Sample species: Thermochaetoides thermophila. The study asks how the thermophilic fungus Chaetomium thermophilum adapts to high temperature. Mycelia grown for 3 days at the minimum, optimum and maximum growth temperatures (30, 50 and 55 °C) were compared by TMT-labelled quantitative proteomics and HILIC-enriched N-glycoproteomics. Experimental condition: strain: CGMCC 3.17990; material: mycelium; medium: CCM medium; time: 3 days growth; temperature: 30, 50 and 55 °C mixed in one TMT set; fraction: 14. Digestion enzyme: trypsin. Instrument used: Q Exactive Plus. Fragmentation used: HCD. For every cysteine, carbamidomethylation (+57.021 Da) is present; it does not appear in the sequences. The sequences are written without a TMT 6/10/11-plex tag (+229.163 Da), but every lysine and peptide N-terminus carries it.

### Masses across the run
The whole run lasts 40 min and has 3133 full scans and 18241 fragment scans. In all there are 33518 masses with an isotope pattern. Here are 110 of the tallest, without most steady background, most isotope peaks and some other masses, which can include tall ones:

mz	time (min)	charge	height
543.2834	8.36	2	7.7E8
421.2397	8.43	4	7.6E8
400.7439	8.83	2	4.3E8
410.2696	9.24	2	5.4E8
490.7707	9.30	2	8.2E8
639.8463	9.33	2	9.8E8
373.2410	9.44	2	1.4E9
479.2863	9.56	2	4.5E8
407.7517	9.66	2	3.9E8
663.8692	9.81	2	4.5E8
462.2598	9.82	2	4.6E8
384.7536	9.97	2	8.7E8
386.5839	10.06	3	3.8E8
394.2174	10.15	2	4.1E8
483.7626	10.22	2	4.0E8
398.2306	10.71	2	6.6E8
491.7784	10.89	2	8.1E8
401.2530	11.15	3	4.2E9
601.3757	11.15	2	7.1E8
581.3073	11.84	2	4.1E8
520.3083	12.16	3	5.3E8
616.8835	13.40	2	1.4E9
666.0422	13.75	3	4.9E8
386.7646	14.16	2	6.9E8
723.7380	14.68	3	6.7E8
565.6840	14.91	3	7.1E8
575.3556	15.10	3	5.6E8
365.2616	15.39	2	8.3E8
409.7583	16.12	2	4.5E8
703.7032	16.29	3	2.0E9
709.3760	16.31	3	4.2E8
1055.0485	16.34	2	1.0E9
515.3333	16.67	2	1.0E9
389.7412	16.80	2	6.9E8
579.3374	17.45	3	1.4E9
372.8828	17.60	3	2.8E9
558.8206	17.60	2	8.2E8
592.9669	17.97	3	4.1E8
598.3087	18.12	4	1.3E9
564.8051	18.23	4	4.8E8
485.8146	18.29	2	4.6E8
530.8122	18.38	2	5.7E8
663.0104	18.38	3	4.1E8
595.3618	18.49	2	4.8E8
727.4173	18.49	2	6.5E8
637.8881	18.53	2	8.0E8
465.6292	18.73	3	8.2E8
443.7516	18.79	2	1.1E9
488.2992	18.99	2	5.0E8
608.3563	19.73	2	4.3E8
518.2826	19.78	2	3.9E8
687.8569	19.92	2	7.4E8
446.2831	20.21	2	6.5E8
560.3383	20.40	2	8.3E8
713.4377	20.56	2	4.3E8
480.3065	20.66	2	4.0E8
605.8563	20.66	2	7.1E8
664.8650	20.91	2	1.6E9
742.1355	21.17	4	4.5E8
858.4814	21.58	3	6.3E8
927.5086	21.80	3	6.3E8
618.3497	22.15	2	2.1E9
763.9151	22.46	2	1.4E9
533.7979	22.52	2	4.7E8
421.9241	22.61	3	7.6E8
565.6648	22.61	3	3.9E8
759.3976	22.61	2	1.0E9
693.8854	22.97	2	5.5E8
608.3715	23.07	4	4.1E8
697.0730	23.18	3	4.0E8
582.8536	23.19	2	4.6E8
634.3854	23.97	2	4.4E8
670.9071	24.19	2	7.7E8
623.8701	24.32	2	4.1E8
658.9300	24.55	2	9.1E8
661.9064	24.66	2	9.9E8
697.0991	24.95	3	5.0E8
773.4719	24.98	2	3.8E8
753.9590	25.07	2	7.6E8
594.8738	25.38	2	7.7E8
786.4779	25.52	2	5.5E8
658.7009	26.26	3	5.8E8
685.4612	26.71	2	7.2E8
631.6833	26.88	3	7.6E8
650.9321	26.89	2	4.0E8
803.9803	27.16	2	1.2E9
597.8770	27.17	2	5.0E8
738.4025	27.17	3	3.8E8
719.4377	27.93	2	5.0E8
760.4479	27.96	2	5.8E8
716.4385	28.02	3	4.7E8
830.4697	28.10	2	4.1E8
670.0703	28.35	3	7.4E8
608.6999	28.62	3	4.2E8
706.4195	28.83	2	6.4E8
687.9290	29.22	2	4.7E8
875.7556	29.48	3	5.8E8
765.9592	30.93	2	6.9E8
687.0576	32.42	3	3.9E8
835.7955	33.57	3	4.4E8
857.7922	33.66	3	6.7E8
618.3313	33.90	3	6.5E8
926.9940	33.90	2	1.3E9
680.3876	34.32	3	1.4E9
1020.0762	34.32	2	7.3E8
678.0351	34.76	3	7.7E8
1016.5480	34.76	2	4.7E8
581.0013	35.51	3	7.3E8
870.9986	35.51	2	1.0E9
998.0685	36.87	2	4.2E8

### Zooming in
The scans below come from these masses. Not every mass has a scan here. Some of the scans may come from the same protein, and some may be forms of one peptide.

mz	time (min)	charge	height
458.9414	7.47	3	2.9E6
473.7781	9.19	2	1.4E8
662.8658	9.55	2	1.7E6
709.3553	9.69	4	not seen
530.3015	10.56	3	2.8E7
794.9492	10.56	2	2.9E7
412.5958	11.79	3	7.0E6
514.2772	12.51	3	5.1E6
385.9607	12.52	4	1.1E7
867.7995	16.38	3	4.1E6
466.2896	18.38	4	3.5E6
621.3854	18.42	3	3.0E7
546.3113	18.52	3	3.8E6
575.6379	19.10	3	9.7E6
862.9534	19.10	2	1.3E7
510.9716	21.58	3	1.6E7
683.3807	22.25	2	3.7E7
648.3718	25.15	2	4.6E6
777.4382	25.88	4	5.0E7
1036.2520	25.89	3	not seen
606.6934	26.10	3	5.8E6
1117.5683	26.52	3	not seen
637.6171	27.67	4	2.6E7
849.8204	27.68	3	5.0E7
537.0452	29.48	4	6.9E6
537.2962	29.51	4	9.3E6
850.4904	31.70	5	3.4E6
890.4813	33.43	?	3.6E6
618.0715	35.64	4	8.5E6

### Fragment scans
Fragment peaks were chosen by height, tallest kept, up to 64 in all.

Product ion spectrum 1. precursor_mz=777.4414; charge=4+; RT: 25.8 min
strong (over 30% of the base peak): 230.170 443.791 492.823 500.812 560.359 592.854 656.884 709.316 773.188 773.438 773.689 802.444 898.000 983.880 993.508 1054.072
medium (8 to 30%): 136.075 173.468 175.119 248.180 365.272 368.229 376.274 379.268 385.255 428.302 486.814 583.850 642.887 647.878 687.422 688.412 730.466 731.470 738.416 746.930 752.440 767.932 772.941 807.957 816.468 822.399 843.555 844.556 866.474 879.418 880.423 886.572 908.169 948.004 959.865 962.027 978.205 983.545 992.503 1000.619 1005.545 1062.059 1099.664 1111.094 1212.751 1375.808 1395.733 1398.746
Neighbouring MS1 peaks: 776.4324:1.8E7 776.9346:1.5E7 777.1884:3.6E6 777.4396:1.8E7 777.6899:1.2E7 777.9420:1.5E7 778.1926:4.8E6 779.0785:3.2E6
Leading candidate: AKVENPSQYQQYLDELKPLR (0.99)
From: Cytochrome c oxidase subunit 6, mitochondrial (CTHT_0028390, G0S7J7, Chaetomium thermophilum)
Peak labels:
y1	175.119
y3	385.255
y5^2	428.302
y6^2	492.823
y7	1099.664
y8	1212.751
y9	1375.808
y9^2	688.412
y10^2	752.440
y11^2	816.468
y12^2	898.000
y13^2	962.027
y14^2	1005.545
y15^2	1054.072
y16^2	1111.094
b3^2	379.268
b4	886.572
b4^2	443.791
b5	1000.619
b5^2	500.812
b7^2	592.854
b8^2	656.884
b9^2	738.416
b10^2	802.444
b11^2	866.474
b12^2	948.004
b14^2	1062.059
b17^3	908.169
y3-17	368.229
y11-17^2	807.957
b7-18^2	583.850
b8-18^2	647.878
parent-18^4	772.941
parent-17^4	773.188
immonium Y	136.075
cleaved tag	230.170
parent-17^4 isotope	773.438
parent-17^4 2nd isotope	773.689
Probable co-eluting peptide: GCFDIGLPSK, charge 2, m/z 776.43; its peaks: y1 376.274, y3 560.359, b4 709.316, y5 730.466, b5 822.399, b6 879.418, b7 992.503

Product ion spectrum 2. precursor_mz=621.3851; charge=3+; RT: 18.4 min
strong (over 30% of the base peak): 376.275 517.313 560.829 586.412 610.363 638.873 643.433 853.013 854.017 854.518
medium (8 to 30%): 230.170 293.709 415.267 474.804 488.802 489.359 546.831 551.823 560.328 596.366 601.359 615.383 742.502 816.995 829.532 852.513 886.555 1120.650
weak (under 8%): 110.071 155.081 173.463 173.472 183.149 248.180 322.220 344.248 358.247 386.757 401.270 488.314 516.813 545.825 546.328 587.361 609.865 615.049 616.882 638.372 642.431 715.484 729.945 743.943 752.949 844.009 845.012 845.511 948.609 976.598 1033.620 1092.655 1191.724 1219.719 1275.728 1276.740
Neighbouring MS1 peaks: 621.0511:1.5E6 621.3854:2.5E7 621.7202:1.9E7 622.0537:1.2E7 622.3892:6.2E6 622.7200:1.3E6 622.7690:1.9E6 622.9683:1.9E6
Leading candidate: KGAGGFGSVGPIK (0.99)
From: ARF GTPase activator-like protein (CTHT_0038820, G0S3T9, Chaetomium thermophilum)
Peak labels:
y1	376.275
y2	489.359
y3	586.412
y3^2	293.709
y4	643.433
y4^2	322.220
y5	742.502
y7	886.555
y9^2	545.825
y12	1275.728
y12^2	638.372
b3	715.484
b3^2	358.247
b4^2	386.757
b5	829.532
b5^2	415.267
b6	976.598
b6^2	488.802
b7	1033.620
b7^2	517.313
b8	1120.650
b8^2	560.829
b9	1219.719
b9^2	610.363
b10	1276.740
b10^2	638.873
b12^2	743.943
b8-18^2	551.823
b9-18^2	601.359
a8	1092.655
a9	1191.724
parent-18^3	615.383
int GP	155.081
cleaved tag	230.170

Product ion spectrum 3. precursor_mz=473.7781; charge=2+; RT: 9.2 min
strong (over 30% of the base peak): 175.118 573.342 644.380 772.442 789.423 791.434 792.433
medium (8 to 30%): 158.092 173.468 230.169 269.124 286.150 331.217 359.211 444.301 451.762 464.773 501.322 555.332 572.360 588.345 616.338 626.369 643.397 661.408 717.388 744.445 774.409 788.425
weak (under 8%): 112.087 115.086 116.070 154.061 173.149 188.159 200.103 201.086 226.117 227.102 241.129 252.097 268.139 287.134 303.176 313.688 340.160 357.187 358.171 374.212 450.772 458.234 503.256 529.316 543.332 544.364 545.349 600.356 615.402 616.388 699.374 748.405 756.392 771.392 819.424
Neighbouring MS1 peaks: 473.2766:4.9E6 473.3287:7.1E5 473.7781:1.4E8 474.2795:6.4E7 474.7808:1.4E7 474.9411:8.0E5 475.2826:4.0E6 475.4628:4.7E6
Leading candidate: TIGAAER (0.99)
From: Dehydrogenase-like protein (CTHT_0028640, G0S7S4, Chaetomium thermophilum)
Peak labels:
y1	175.118
y5	503.256
y6	616.338
b1	331.217
b2	444.301
b3	501.322
b4	572.360
b5	643.397
b6	772.442
y1-17	158.092
y2-18	286.150
y2-17	287.134
y3-18	357.187
y3-17	358.171
a4	544.364
a5	615.402
a6	744.445
parent-18^2	464.773
int GAA	200.103
immonium R-17	112.087
cleaved tag	230.169

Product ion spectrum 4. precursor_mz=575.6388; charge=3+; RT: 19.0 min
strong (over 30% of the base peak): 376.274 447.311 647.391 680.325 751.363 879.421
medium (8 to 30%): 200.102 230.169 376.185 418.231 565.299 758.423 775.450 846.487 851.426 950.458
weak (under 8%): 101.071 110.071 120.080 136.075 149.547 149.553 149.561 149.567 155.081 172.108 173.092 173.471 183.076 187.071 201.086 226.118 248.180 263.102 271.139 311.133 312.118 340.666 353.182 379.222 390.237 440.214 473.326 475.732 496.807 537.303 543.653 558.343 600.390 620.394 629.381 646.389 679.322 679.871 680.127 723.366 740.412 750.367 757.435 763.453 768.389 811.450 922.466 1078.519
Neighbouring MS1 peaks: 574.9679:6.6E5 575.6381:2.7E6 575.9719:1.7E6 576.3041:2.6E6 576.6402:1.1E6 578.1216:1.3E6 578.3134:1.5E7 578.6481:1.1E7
Leading candidate: GMFDAQAQAEAK (0.99)
From: ARF GTPase activator-like protein (CTHT_0038820, G0S3T9, Chaetomium thermophilum)
Peak labels:
y1	376.274
y2	447.311
y4	647.391
y5	775.450
y6	846.487
b2	418.231
b3	565.299
b4	680.325
b5	751.363
b6	879.421
b7	950.458
b8	1078.519
y3-18	558.343
y4-18	629.381
y5-18	757.435
y5-17	758.423
y5-18^2	379.222
a2	390.237
a3	537.303
a5	723.366
a6	851.426
a7	922.466
int AQ-28	172.108
int AE-28	173.092
int AE-18	183.076
int DA	187.071
int AQ	200.102
int AE	201.086
int FD	263.102
int AQA	271.139
immonium Q	101.071
immonium F	120.080
cleaved tag	230.169

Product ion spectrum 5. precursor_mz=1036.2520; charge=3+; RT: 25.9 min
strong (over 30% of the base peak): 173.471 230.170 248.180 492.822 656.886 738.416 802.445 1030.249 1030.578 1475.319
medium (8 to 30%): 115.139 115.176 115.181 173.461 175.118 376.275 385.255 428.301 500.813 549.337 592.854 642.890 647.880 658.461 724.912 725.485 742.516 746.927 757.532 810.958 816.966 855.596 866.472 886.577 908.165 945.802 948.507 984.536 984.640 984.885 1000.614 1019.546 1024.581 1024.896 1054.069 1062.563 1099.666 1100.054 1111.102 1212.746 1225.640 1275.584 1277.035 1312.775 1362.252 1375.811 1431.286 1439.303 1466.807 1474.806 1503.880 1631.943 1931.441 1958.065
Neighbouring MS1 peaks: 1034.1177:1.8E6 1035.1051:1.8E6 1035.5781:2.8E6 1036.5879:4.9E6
The same neutral mass as scan 1, at another charge and at about the same time. Recurring here: that scan's y3, y5^2, y6^2, y7, y8, y9, y15^2 and y16^2.
Leading candidate: AKVENPSQYQQYLDELKPLR (0.99)
From: Cytochrome c oxidase subunit 6, mitochondrial (CTHT_0028390, G0S7J7, Chaetomium thermophilum)
Peak labels:
y1	175.118
y3	385.255
y4	742.516
y5	855.596
y5^2	428.301
y6	984.640
y6^2	492.822
y7	1099.666
y8	1212.746
y9	1375.811
y10	1503.880
y11	1631.943
y15^2	1054.069
y16^2	1111.102
b2	658.461
b3	757.532
b4	886.577
b5	1000.614
b5^2	500.813
b6^2	549.337
b7^2	592.854
b8	1312.775
b8^2	656.886
b9^2	738.416
b10^2	802.445
b11^2	866.472
b19^2	1466.807
y4-17	725.485
b8-18^2	647.880
parent-18^3	1030.249
parent-17^3	1030.578
cleaved tag	230.170

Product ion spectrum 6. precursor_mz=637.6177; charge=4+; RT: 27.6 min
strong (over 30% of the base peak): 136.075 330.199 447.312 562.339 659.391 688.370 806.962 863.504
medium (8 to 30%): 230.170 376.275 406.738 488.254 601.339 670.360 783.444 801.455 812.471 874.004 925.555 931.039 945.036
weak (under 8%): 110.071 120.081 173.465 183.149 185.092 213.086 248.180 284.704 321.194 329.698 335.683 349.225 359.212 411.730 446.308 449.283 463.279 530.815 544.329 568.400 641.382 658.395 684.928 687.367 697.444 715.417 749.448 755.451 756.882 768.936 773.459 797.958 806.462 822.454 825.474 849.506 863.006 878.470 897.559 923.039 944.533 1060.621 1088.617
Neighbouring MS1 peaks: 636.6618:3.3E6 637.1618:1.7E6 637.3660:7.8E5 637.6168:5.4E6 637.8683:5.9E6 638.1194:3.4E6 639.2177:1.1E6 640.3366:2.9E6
Leading candidate: EELSIPLKEDLYPDAK (0.99)
From: Cytochrome c oxidase subunit 6, mitochondrial (CTHT_0028390, G0S7J7, Chaetomium thermophilum)
Peak labels:
y1	376.275
y2	447.312
y3	562.339
y4	659.391
y4^2	330.199
y5	822.454
y5^2	411.730
y9^2	768.936
y10^2	825.474
y11^2	874.004
b1	359.212
b2	488.254
b3	601.339
b4	688.370
b5	801.455
b8^2	684.928
b9^2	749.448
b10^2	806.962
b11^2	863.504
b12^2	945.036
y3-18	544.329
y4-18	641.382
y4-18^2	321.194
b4-18	670.360
b5-18	783.444
b10-18^2	797.958
a5	773.459
int PD-28	185.092
int PD	213.086
int PLK	568.400
int PLKE	697.444
int LKED	715.417
int PLKED	812.471
int PLKEDL	925.555
immonium Y	136.075
cleaved tag	230.170

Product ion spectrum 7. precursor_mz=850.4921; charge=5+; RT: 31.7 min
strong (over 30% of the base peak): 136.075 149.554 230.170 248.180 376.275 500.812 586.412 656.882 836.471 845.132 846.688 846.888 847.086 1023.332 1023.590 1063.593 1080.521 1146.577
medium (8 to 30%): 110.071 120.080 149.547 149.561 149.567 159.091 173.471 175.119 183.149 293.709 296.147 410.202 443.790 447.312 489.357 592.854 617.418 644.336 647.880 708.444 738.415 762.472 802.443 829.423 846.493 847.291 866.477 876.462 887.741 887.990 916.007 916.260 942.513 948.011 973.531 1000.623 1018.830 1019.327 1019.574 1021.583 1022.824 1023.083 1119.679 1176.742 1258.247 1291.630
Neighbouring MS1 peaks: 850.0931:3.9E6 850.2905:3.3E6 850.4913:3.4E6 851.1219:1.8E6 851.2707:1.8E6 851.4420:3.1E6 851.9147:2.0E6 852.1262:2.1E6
Leading candidate: AKVENPSQYQQYLDELKPLREELSIPLK with an M+3 precursor (0.99)
From: Cytochrome c oxidase subunit 6, mitochondrial (CTHT_0028390, G0S7J7, Chaetomium thermophilum)
Peak labels:
y1	376.275
y2	489.357
y3	586.412
y3^2	293.709
y11^2	762.472
y14^3	708.444
y15^2	1119.679
b4^2	443.790
b5	1000.623
b5^2	500.812
b7^2	592.854
b8^2	656.882
b9^2	738.415
b10^2	802.443
b11^2	866.477
b12^2	948.011
b8-18^2	647.880
parent-17^5	846.493
immonium Y	136.075
cleaved tag	230.170
parent-17^5 isotope	846.688
parent-17^5 2nd isotope	846.888
parent-17^5 3rd isotope	847.086

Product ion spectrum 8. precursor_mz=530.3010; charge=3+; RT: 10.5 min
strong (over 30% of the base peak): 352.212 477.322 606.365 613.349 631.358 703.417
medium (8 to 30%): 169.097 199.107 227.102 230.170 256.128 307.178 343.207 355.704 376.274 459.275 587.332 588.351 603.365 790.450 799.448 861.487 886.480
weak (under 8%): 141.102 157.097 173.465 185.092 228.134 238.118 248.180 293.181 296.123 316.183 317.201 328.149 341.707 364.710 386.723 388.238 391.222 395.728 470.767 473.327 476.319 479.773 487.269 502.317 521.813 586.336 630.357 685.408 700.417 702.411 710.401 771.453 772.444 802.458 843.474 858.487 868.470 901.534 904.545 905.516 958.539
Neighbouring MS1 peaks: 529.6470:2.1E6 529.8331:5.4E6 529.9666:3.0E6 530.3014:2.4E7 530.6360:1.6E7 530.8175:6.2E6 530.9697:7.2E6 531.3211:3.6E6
Leading candidate: SAAATPASPETK (0.99)
From: Putative high mobility group protein (CTHT_0060550, G0SF24, Chaetomium thermophilum)
Peak labels:
y1	376.274
y2	477.322
y3	606.365
y4	703.417
y4^2	352.212
y5	790.450
y5^2	395.728
y6	861.487
y7	958.539
y7^2	479.773
b1	317.201
b2	388.238
b3	459.275
b5	631.358
b7	799.448
b8	886.480
y3-18	588.351
y4-18	685.408
y4-18^2	343.207
y5-18	772.444
y5-18^2	386.723
y6-18	843.474
y7-18^2	470.767
b5-18	613.349
b6-18	710.401
b8-18	868.470
a5	603.365
a7	771.453
a8	858.487
int PA-28	141.102
int SP-28	157.097
int PA	169.097
int SP	185.092
int TP	199.107
int PE	227.102
int PAS-18	238.118
int PAS	256.128
int PET	328.149
cleaved tag	230.170

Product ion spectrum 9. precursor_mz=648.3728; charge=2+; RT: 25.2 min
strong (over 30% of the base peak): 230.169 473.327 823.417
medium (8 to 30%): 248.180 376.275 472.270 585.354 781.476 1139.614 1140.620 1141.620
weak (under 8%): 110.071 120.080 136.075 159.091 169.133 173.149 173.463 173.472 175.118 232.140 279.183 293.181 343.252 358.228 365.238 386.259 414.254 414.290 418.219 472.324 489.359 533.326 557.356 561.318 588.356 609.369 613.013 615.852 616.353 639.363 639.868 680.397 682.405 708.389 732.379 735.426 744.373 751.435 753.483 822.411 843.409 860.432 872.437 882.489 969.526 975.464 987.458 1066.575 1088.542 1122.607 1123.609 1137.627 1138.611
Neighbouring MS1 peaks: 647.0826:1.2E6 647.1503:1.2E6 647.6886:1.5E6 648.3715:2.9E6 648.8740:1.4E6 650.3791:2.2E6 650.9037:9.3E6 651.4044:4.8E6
Leading candidate: PSFFDPK (0.90)
Peak labels:
y1	376.275
y2	473.327
y3	588.356
y4	735.426
y5	882.489
y6	969.526
b2	414.254
b3	561.318
b4	708.389
b5	823.417
a2	386.259
a3	533.326
a4	680.397
parent-18^2	639.363
immonium F	120.080
cleaved tag	230.169
parent-18^2 isotope	639.868

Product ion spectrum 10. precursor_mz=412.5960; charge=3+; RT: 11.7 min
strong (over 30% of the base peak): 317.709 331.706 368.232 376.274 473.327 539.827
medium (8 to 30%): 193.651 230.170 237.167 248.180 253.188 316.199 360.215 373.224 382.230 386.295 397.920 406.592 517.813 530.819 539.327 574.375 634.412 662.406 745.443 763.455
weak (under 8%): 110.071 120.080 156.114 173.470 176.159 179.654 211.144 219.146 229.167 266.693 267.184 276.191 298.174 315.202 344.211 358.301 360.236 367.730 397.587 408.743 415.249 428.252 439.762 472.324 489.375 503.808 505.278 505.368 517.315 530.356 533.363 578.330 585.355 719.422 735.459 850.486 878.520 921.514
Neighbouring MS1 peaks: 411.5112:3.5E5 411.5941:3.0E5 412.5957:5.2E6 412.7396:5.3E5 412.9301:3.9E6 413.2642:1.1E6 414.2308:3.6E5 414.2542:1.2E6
Leading candidate: not identified

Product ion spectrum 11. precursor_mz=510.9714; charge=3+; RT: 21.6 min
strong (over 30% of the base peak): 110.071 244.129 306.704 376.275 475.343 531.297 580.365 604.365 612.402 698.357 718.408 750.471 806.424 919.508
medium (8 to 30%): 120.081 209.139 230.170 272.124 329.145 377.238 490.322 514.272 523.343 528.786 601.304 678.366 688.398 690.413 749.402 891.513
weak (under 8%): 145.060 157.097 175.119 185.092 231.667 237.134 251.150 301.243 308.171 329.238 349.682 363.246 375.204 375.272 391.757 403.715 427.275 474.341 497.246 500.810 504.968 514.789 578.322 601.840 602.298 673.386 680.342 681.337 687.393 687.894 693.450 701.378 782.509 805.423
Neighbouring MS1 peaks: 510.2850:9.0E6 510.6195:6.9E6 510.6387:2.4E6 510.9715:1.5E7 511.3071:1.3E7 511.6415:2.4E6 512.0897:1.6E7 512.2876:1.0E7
Leading candidate: VSDFAGLHVK (0.99)
From: Isoleucine--tRNA ligase, cytoplasmic (CTHT_0007350, G0RYN8, Chaetomium thermophilum)
Peak labels:
y1	376.275
y2	475.343
y3	612.402
y3^2	306.704
y4^2	363.246
y5	782.509
y5^2	391.757
y6^2	427.275
y7^2	500.810
y9^2	601.840
b1	329.238
b3	531.297
b4	678.366
b5	749.402
b6	806.424
b7	919.508
b8^2	528.786
b9^2	578.322
a1	301.243
a7	891.513
parent-18^3	504.968
int HV-28	209.139
int HV	237.134
int LH	251.150
int GLH	308.171
immonium H	110.071
immonium F	120.081
cleaved tag	230.170
Probable co-eluting peptide: FINNLPSPNQR, charge 3, m/z 510.28; its peaks: y1 175.119, b2 490.322, y4 514.272, y5 601.304, b3 604.365, y6 698.357, b4 718.408

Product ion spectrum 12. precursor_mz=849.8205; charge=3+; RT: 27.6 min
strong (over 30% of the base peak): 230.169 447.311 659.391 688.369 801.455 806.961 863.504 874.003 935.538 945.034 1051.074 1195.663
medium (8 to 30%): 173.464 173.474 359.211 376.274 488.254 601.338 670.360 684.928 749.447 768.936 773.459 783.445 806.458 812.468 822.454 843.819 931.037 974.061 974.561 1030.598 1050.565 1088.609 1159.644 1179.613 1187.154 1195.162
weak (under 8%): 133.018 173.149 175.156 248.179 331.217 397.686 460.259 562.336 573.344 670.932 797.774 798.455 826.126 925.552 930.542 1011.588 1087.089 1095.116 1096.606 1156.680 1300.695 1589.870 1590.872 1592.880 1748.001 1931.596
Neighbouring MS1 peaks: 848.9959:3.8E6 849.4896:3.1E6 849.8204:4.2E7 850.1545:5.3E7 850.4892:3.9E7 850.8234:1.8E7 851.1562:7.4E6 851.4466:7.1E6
Same neutral mass as scan 6, at another charge and at about the same time. Shared peaks include scan 6's b12^2, y1, y2, y3, y4, y5, y9^2 and y11^2.
Leading candidate: EELSIPLKEDLYPDAK (0.99)
From: Cytochrome c oxidase subunit 6, mitochondrial (CTHT_0028390, G0S7J7, Chaetomium thermophilum)
Peak labels:
y1	376.274
y2	447.311
y3	562.336
y4	659.391
y5	822.454
y6	935.538
y7	1050.565
y8	1179.613
y9^2	768.936
y11^2	874.003
y12^2	930.542
y13^2	974.061
y14^2	1030.598
y15^2	1095.116
b1	359.211
b2	488.254
b3	601.338
b4	688.369
b5	801.455
b7	1011.588
b8^2	684.928
b9^2	749.447
b10^2	806.961
b11^2	863.504
b12^2	945.034
b14^2	1051.074
b4-18	670.360
b5-18	783.445
b10-17^2	798.455
a1	331.217
a2	460.259
a3	573.344
a5	773.459
parent-18^3	843.819
int PLKED	812.468
int PLKEDL	925.552
cleaved tag	230.169
y13^2 isotope	974.561

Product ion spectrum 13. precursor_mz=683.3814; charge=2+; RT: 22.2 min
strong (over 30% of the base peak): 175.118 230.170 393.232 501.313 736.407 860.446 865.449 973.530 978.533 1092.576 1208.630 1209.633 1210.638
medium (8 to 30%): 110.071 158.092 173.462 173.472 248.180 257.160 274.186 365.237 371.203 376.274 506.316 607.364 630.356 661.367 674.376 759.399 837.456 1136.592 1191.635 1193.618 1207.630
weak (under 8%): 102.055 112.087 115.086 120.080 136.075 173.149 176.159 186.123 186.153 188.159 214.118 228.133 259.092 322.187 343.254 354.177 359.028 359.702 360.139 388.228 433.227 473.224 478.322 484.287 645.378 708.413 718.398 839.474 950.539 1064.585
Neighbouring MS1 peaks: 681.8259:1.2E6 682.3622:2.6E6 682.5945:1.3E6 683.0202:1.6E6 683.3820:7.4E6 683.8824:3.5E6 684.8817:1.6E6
Leading candidate: YITEELNVR (0.99)
From: Isoleucine--tRNA ligase, cytoplasmic (CTHT_0007350, G0RYN8, Chaetomium thermophilum)
Peak labels:
y1	175.118
y2	274.186
y3	388.228
y4	501.313
y5	630.356
y6	759.399
y7	860.446
y8	973.530
b1	393.232
b2	506.316
b3	607.364
b4	736.407
b5	865.449
b6	978.533
b7	1092.576
b8	1191.635
y1-17	158.092
y2-17	257.160
y3-17	371.203
y4-17	484.287
b4-18	718.398
a1	365.237
a2	478.322
a4	708.413
a5	837.456
a6	950.539
a7	1064.585
parent-18^2	674.376
int NV-28	186.123
int NV	214.118
int LN	228.133
int EE	259.092
int TEE	360.139
int ITEE	473.224
immonium E	102.055
immonium R-17	112.087
immonium Y	136.075
cleaved tag	230.170

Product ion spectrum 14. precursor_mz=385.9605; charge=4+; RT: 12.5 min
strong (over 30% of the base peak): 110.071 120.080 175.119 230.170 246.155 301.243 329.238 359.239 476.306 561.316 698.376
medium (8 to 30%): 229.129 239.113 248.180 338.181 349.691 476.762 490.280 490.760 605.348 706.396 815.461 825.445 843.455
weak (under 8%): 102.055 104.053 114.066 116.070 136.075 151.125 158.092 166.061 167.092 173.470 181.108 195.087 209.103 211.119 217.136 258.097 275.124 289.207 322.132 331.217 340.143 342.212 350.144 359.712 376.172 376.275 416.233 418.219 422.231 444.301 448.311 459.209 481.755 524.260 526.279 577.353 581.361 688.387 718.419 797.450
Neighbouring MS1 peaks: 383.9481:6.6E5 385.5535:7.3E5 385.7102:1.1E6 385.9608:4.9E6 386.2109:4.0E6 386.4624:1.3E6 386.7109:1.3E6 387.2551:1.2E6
Leading candidate: VFETHHAMIAR (0.99)
From: Isoleucine--tRNA ligase, cytoplasmic (CTHT_0007350, G0RYN8, Chaetomium thermophilum)
Peak labels:
y1	175.119
y2	246.155
y3	359.239
y4	490.280
y5	561.316
y6	698.376
y6^2	349.691
y7^2	418.219
b1	329.238
b2	476.306
b3	605.348
b4	706.396
b5	843.455
b5^2	422.231
b6^2	490.760
b7^2	526.279
y1-17	158.092
y2-17	229.129
y3-17	342.212
y9-18^2	524.260
b4-18	688.387
b5-18	825.445
b6-18^2	481.755
a1	301.243
a2	448.311
a3	577.353
a5	815.461
int HA-28	181.108
int HA	209.103
int TH-28	211.119
int TH	239.113
int HH	275.124
int HAM	340.143
int THH	376.172
immonium E	102.055
immonium M	104.053
immonium H	110.071
immonium F	120.080
cleaved tag	230.170

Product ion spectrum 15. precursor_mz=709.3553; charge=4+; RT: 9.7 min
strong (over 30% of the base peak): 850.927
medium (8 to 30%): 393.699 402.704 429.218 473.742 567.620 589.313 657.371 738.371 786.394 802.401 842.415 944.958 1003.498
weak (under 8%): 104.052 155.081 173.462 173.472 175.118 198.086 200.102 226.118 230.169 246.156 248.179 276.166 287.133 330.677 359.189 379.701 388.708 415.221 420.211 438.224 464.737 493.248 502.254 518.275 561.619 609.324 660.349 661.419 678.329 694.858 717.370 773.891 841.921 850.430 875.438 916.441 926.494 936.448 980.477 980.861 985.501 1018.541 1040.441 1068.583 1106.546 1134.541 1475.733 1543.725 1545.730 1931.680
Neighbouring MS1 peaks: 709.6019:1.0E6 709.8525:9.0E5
Leading candidate: GGSSAAGSAAGMPGASGNAQNQDKER (0.90)
From: Sm domain-containing protein (CTHT_0011670, G0S0Y4, Chaetomium thermophilum)
Peak labels:
y1	175.118
y3	661.419
y6	1018.541
y8^2	609.324
y10^2	694.858
y11	1475.733
y11^2	738.371
y12^2	773.891
y13^2	802.401
y14^2	850.927
y14^3	567.620
y15^2	916.441
y16^2	944.958
y17^2	980.477
b4	518.275
b5	589.313
b6	660.349
b7	717.370
b9	875.438
b11	1003.498
b12	1134.541
y2-17	287.133
y14-18^2	841.921
y14-17^2	842.415
y16-17^2	936.448
b8-18	786.394
a12	1106.546
int PG	155.081
int AQ	200.102
int PGA	226.118
immonium M	104.052
cleaved tag	230.169

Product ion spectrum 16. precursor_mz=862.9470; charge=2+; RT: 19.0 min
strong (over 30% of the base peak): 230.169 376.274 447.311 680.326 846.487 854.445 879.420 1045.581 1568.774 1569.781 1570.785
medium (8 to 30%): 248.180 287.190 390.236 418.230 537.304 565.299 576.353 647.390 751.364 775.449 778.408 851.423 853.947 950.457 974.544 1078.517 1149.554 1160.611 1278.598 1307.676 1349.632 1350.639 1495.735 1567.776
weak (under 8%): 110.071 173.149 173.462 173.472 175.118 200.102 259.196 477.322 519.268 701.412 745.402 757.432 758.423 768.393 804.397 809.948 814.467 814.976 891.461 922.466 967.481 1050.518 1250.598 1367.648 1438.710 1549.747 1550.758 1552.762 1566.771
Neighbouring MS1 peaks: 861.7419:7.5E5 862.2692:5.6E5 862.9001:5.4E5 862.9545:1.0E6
The same neutral mass as scan 4, in a different charge state and at about the same time. Recurring here: scan 4's b6, b7, b8, y1, y2, y4, y5 and y6.
Leading candidate: GMFDAQAQAEAK (0.90)
From: ARF GTPase activator-like protein (CTHT_0038820, G0S3T9, Chaetomium thermophilum)
Peak labels:
y1	376.274
y2	447.311
y3	576.353
y4	647.390
y5	775.449
y6	846.487
y7	974.544
y8	1045.581
y9	1160.611
y10	1307.676
y11	1438.710
b1	287.190
b2	418.230
b3	565.299
b4	680.326
b5	751.364
b6	879.420
b7	950.457
b8	1078.517
b9	1149.554
b10	1278.598
b11	1349.632
y5-18	757.432
y5-17	758.423
a1	259.196
a2	390.236
a3	537.304
a6	851.423
a7	922.466
a8	1050.518
a10	1250.598
parent-18^2	853.947
parent-17^2	854.445
int AQ	200.102
cleaved tag	230.169
b11 isotope	1350.639

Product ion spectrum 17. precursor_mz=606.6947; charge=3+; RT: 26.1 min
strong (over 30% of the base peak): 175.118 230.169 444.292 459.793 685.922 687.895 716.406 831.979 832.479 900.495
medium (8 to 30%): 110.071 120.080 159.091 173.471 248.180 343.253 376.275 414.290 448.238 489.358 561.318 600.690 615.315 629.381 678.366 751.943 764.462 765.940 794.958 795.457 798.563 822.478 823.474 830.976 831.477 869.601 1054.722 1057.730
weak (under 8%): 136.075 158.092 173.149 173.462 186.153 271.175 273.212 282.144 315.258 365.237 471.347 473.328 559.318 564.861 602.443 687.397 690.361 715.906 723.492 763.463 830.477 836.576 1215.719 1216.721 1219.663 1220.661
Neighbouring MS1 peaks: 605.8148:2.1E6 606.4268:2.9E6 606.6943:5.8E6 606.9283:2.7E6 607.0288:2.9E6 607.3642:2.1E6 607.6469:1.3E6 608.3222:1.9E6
Leading candidate: W[+31.9898]LKPLMDGVIR (0.90)
From: Dehydrogenase-like protein (CTHT_0028640, G0S7S4, Chaetomium thermophilum)
Peak labels:
y1	175.118
y4	444.292
y5	559.318
y6	690.361
y8	900.495
y9^2	629.381
y10^2	685.922
b1	448.238
b2	561.318
b3^2	459.793
b5^2	564.861
b7^2	687.895
b8^2	716.406
b9^2	765.940
b10^2	822.478
y1-17	158.092
y2-17	271.175
parent-18^3	600.690
immonium W	159.091
cleaved tag	230.169

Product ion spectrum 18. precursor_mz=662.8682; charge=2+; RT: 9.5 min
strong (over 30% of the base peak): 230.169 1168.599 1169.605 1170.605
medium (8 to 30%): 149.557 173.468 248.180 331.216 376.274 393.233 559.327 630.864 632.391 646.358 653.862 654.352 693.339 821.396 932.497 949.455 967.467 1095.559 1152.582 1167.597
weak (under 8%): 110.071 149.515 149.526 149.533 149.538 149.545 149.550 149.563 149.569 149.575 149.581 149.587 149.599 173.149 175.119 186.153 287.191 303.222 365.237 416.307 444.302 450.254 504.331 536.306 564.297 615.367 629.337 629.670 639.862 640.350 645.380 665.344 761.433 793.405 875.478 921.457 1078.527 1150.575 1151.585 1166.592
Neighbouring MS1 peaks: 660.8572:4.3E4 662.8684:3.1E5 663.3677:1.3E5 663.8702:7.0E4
Leading candidate: YGNEQQK (0.99)
From: Dehydrogenase-like protein (CTHT_0028640, G0S7S4, Chaetomium thermophilum)
Peak labels:
y1	376.274
y2	504.331
y3	632.391
y4	761.433
y5	875.478
y6	932.497
b1	393.233
b2	450.254
b3	564.297
b4	693.339
b5	821.396
b6	949.455
y3-17	615.367
a1	365.237
a3	536.306
a4	665.344
a5	793.405
a6	921.457
parent-18^2	653.862
parent-17^2	654.352
cleaved tag	230.169

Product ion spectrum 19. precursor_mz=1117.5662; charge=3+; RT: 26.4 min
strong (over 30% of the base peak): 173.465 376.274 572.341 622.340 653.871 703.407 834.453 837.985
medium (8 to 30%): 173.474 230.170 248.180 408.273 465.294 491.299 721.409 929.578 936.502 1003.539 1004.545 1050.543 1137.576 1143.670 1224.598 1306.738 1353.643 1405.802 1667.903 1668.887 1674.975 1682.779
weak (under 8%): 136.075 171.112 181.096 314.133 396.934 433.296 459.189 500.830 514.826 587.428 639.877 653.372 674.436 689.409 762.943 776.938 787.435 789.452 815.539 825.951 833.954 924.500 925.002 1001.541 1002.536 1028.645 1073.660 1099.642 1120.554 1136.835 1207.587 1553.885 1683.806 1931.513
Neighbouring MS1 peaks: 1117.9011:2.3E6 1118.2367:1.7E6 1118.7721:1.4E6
Leading candidate: KVENVDYVFDPTMESSNTNVMDK with an M+1 precursor (0.99)
From: Isoleucine--tRNA ligase, cytoplasmic (CTHT_0007350, G0RYN8, Chaetomium thermophilum)
Peak labels:
y1	376.274
y2	491.299
y3	622.340
y4	721.409
y6	936.502
y7	1050.543
y8	1137.576
y9	1224.598
y10	1353.643
y13	1682.779
b1	587.428
b3	815.539
b3^2	408.273
b4	929.578
b4^2	465.294
b5	1028.645
b5^2	514.826
b6	1143.670
b6^2	572.341
b7	1306.738
b7^2	653.871
b8	1405.802
b8^2	703.407
b9^2	776.938
b10	1667.903
b10^2	834.453
b17^2	1207.587
y8-17	1120.554
b12-18^2	924.500
int DPT	314.133
int PTME	459.189
immonium Y	136.075
cleaved tag	230.170
b12-18^2 isotope	925.002

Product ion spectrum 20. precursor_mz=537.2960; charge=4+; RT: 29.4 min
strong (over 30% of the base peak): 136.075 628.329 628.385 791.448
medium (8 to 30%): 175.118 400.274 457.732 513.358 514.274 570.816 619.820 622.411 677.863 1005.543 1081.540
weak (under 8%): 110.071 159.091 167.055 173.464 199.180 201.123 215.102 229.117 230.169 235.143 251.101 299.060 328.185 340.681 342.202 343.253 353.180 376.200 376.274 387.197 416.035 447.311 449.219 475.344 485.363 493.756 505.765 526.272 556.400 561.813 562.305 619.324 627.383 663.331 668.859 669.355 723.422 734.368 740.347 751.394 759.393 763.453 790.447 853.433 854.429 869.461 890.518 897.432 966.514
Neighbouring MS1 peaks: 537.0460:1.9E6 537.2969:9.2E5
Leading candidate: LGLDYVDLIYAHRPDR with an M+1 precursor (0.99)
From: Putative voltage-gated protein (CTHT_0063760, G0SEH4, Chaetomium thermophilum)
Peak labels:
y1	175.118
y3	387.197
y5^2	340.681
y6	751.394
y6^2	376.200
y7^2	457.732
y8^2	514.274
y9^2	570.816
y10^2	628.329
y11^2	677.863
y12^2	759.393
b1	343.253
b2	400.274
b3	513.358
b4	628.385
b5	791.448
b6	890.518
b7	1005.543
y4-17	526.272
y5-17	663.331
y6-17	734.368
y7-17	897.432
y7-17^2	449.219
y8-17^2	505.765
y9-18^2	561.813
y9-17^2	562.305
y10-18^2	619.324
y10-17^2	619.820
y11-18^2	668.859
y11-17^2	669.355
a3	485.363
a5	763.453
int LD-28	201.123
int VD	215.102
int LD	229.117
int VDL	328.185
int DLI	342.202
immonium H	110.071
immonium Y	136.075
cleaved tag	230.169

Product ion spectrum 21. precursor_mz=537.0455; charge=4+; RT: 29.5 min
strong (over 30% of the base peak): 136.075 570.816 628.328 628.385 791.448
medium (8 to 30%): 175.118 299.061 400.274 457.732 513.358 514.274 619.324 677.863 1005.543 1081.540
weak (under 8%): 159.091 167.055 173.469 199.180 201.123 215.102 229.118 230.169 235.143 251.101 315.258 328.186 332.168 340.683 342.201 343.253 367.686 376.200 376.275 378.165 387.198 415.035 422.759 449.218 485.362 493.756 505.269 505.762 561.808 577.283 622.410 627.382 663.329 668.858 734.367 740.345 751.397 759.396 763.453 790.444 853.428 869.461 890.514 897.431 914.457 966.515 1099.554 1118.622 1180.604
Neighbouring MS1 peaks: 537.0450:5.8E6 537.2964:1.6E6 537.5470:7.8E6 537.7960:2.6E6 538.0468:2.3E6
Leading candidate: LGLDYVDLIYAHRPDR (0.99)
From: Putative voltage-gated protein (CTHT_0063760, G0SEH4, Chaetomium thermophilum)
Peak labels:
y1	175.118
y3	387.198
y5^2	340.683
y6	751.397
y6^2	376.200
y7	914.457
y7^2	457.732
y8^2	514.274
y9^2	570.816
y10^2	628.328
y11^2	677.863
y12^2	759.396
b1	343.253
b2	400.274
b3	513.358
b4	628.385
b5	791.448
b6	890.514
b7	1005.543
b8	1118.622
y5-17	663.329
y5-17^2	332.168
y6-17	734.367
y6-17^2	367.686
y7-17	897.431
y7-17^2	449.218
y8-18^2	505.269
y8-17^2	505.762
y9-18^2	561.808
y10-18^2	619.324
y11-18^2	668.858
a1	315.258
a3	485.362
a5	763.453
int LD-28	201.123
int VD	215.102
int LD	229.118
int VDL	328.186
int DLI	342.201
int DYV	378.165
immonium Y	136.075
cleaved tag	230.169

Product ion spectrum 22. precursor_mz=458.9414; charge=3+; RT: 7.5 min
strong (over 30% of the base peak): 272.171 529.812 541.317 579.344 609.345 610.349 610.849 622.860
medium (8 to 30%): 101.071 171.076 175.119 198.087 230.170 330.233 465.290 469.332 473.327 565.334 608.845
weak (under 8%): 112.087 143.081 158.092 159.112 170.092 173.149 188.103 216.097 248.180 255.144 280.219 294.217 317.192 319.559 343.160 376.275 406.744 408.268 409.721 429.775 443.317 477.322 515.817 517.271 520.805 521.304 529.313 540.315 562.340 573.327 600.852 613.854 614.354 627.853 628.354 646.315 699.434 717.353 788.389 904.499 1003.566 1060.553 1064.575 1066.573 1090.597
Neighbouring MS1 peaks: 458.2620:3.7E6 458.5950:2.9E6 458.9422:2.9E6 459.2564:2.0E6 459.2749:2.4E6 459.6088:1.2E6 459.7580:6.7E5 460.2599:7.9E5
Leading candidate: KAAEAEAAR (0.99)
From: DUF1014-domain-containing protein (CTHT_0033130, G0S5J0, Chaetomium thermophilum)
Peak labels:
y1	175.119
y3	317.192
y5	517.271
y6	646.315
y7	717.353
y8	788.389
b1^2	294.217
b4^2	429.775
b5^2	465.290
b6^2	529.812
b7^2	565.334
b8^2	600.852
y1-17	158.092
b6-18^2	520.805
b6-17^2	521.304
int AAEA	343.160
immonium R-17	112.087
cleaved tag	230.170

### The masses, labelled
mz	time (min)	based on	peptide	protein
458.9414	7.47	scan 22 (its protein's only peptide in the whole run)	KAAEAEAAR	DUF1014-domain-containing protein (G0S5J0) (rests on one peptide)
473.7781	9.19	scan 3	TIGAAER	Dehydrogenase-like protein (G0S7S4)
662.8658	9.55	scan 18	YGNEQQK	Dehydrogenase-like protein (G0S7S4)
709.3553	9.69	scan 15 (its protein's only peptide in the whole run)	GGSSAAGSAAGMPGASGNAQNQDKER	Sm domain-containing protein (G0S0Y4) (rests on one peptide)
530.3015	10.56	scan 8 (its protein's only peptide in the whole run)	SAAATPASPETK	Putative high mobility group protein (G0SF24) (rests on one peptide)
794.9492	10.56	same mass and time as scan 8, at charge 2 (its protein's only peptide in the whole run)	SAAATPASPETK	Putative high mobility group protein (G0SF24) (rests on one peptide)
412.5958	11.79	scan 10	unknown	-
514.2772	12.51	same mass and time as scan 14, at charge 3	VFETHHAMIAR	Isoleucine--tRNA ligase, cytoplasmic (G0RYN8)
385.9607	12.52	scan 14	VFETHHAMIAR	Isoleucine--tRNA ligase, cytoplasmic (G0RYN8)
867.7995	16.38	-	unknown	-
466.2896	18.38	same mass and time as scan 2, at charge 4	KGAGGFGSVGPIK	ARF GTPase activator-like protein (G0S3T9)
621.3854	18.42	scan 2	KGAGGFGSVGPIK	ARF GTPase activator-like protein (G0S3T9)
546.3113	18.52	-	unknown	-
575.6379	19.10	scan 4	GMFDAQAQAEAK	ARF GTPase activator-like protein (G0S3T9)
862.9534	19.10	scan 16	GMFDAQAQAEAK	ARF GTPase activator-like protein (G0S3T9)
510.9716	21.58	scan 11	VSDFAGLHVK	Isoleucine--tRNA ligase, cytoplasmic (G0RYN8)
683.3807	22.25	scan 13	YITEELNVR	Isoleucine--tRNA ligase, cytoplasmic (G0RYN8)
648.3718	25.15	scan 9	PSFFDPK	-
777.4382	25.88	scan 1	AKVENPSQYQQYLDELKPLR	Cytochrome c oxidase subunit 6, mitochondrial (G0S7J7)
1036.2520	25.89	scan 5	AKVENPSQYQQYLDELKPLR	Cytochrome c oxidase subunit 6, mitochondrial (G0S7J7)
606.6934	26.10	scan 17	W[+31.9898]LKPLMDGVIR	Dehydrogenase-like protein (G0S7S4)
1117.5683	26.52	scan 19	KVENVDYVFDPTMESSNTNVMDK with an M+1 precursor	Isoleucine--tRNA ligase, cytoplasmic (G0RYN8)
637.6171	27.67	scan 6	EELSIPLKEDLYPDAK	Cytochrome c oxidase subunit 6, mitochondrial (G0S7J7)
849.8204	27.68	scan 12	EELSIPLKEDLYPDAK	Cytochrome c oxidase subunit 6, mitochondrial (G0S7J7)
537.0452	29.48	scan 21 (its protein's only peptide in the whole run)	LGLDYVDLIYAHRPDR	Putative voltage-gated protein (G0SEH4) (rests on one peptide)
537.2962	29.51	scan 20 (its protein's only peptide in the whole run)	LGLDYVDLIYAHRPDR with an M+1 precursor	Putative voltage-gated protein (G0SEH4) (rests on one peptide)
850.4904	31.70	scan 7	AKVENPSQYQQYLDELKPLREELSIPLK with an M+3 precursor	Cytochrome c oxidase subunit 6, mitochondrial (G0S7J7)
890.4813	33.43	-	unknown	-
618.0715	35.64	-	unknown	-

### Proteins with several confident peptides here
- Scans 1, 5, 6, 7 and 12: 3 peptides of Cytochrome c oxidase subunit 6, mitochondrial (CTHT_0028390, G0S7J7, Chaetomium thermophilum). These scans cover residues 118-153 of its 154 residues.
- Scans 2, 4 and 16: 2 peptides of ARF GTPase activator-like protein (CTHT_0038820, G0S3T9, Chaetomium thermophilum). These scans cover residues 360-372 and 402-413 of its 494 residues.
- Scans 3, 17 and 18: 3 peptides of Dehydrogenase-like protein (CTHT_0028640, G0S7S4, Chaetomium thermophilum). These scans cover residues 123-129, 132-142 and 279-285 of its 454 residues.
- Scans 11, 13, 14 and 19: 4 peptides of Isoleucine--tRNA ligase, cytoplasmic (CTHT_0007350, G0RYN8, Chaetomium thermophilum). These scans cover residues 358-367, 670-692, 866-874 and 1023-1033 of its 2313 residues.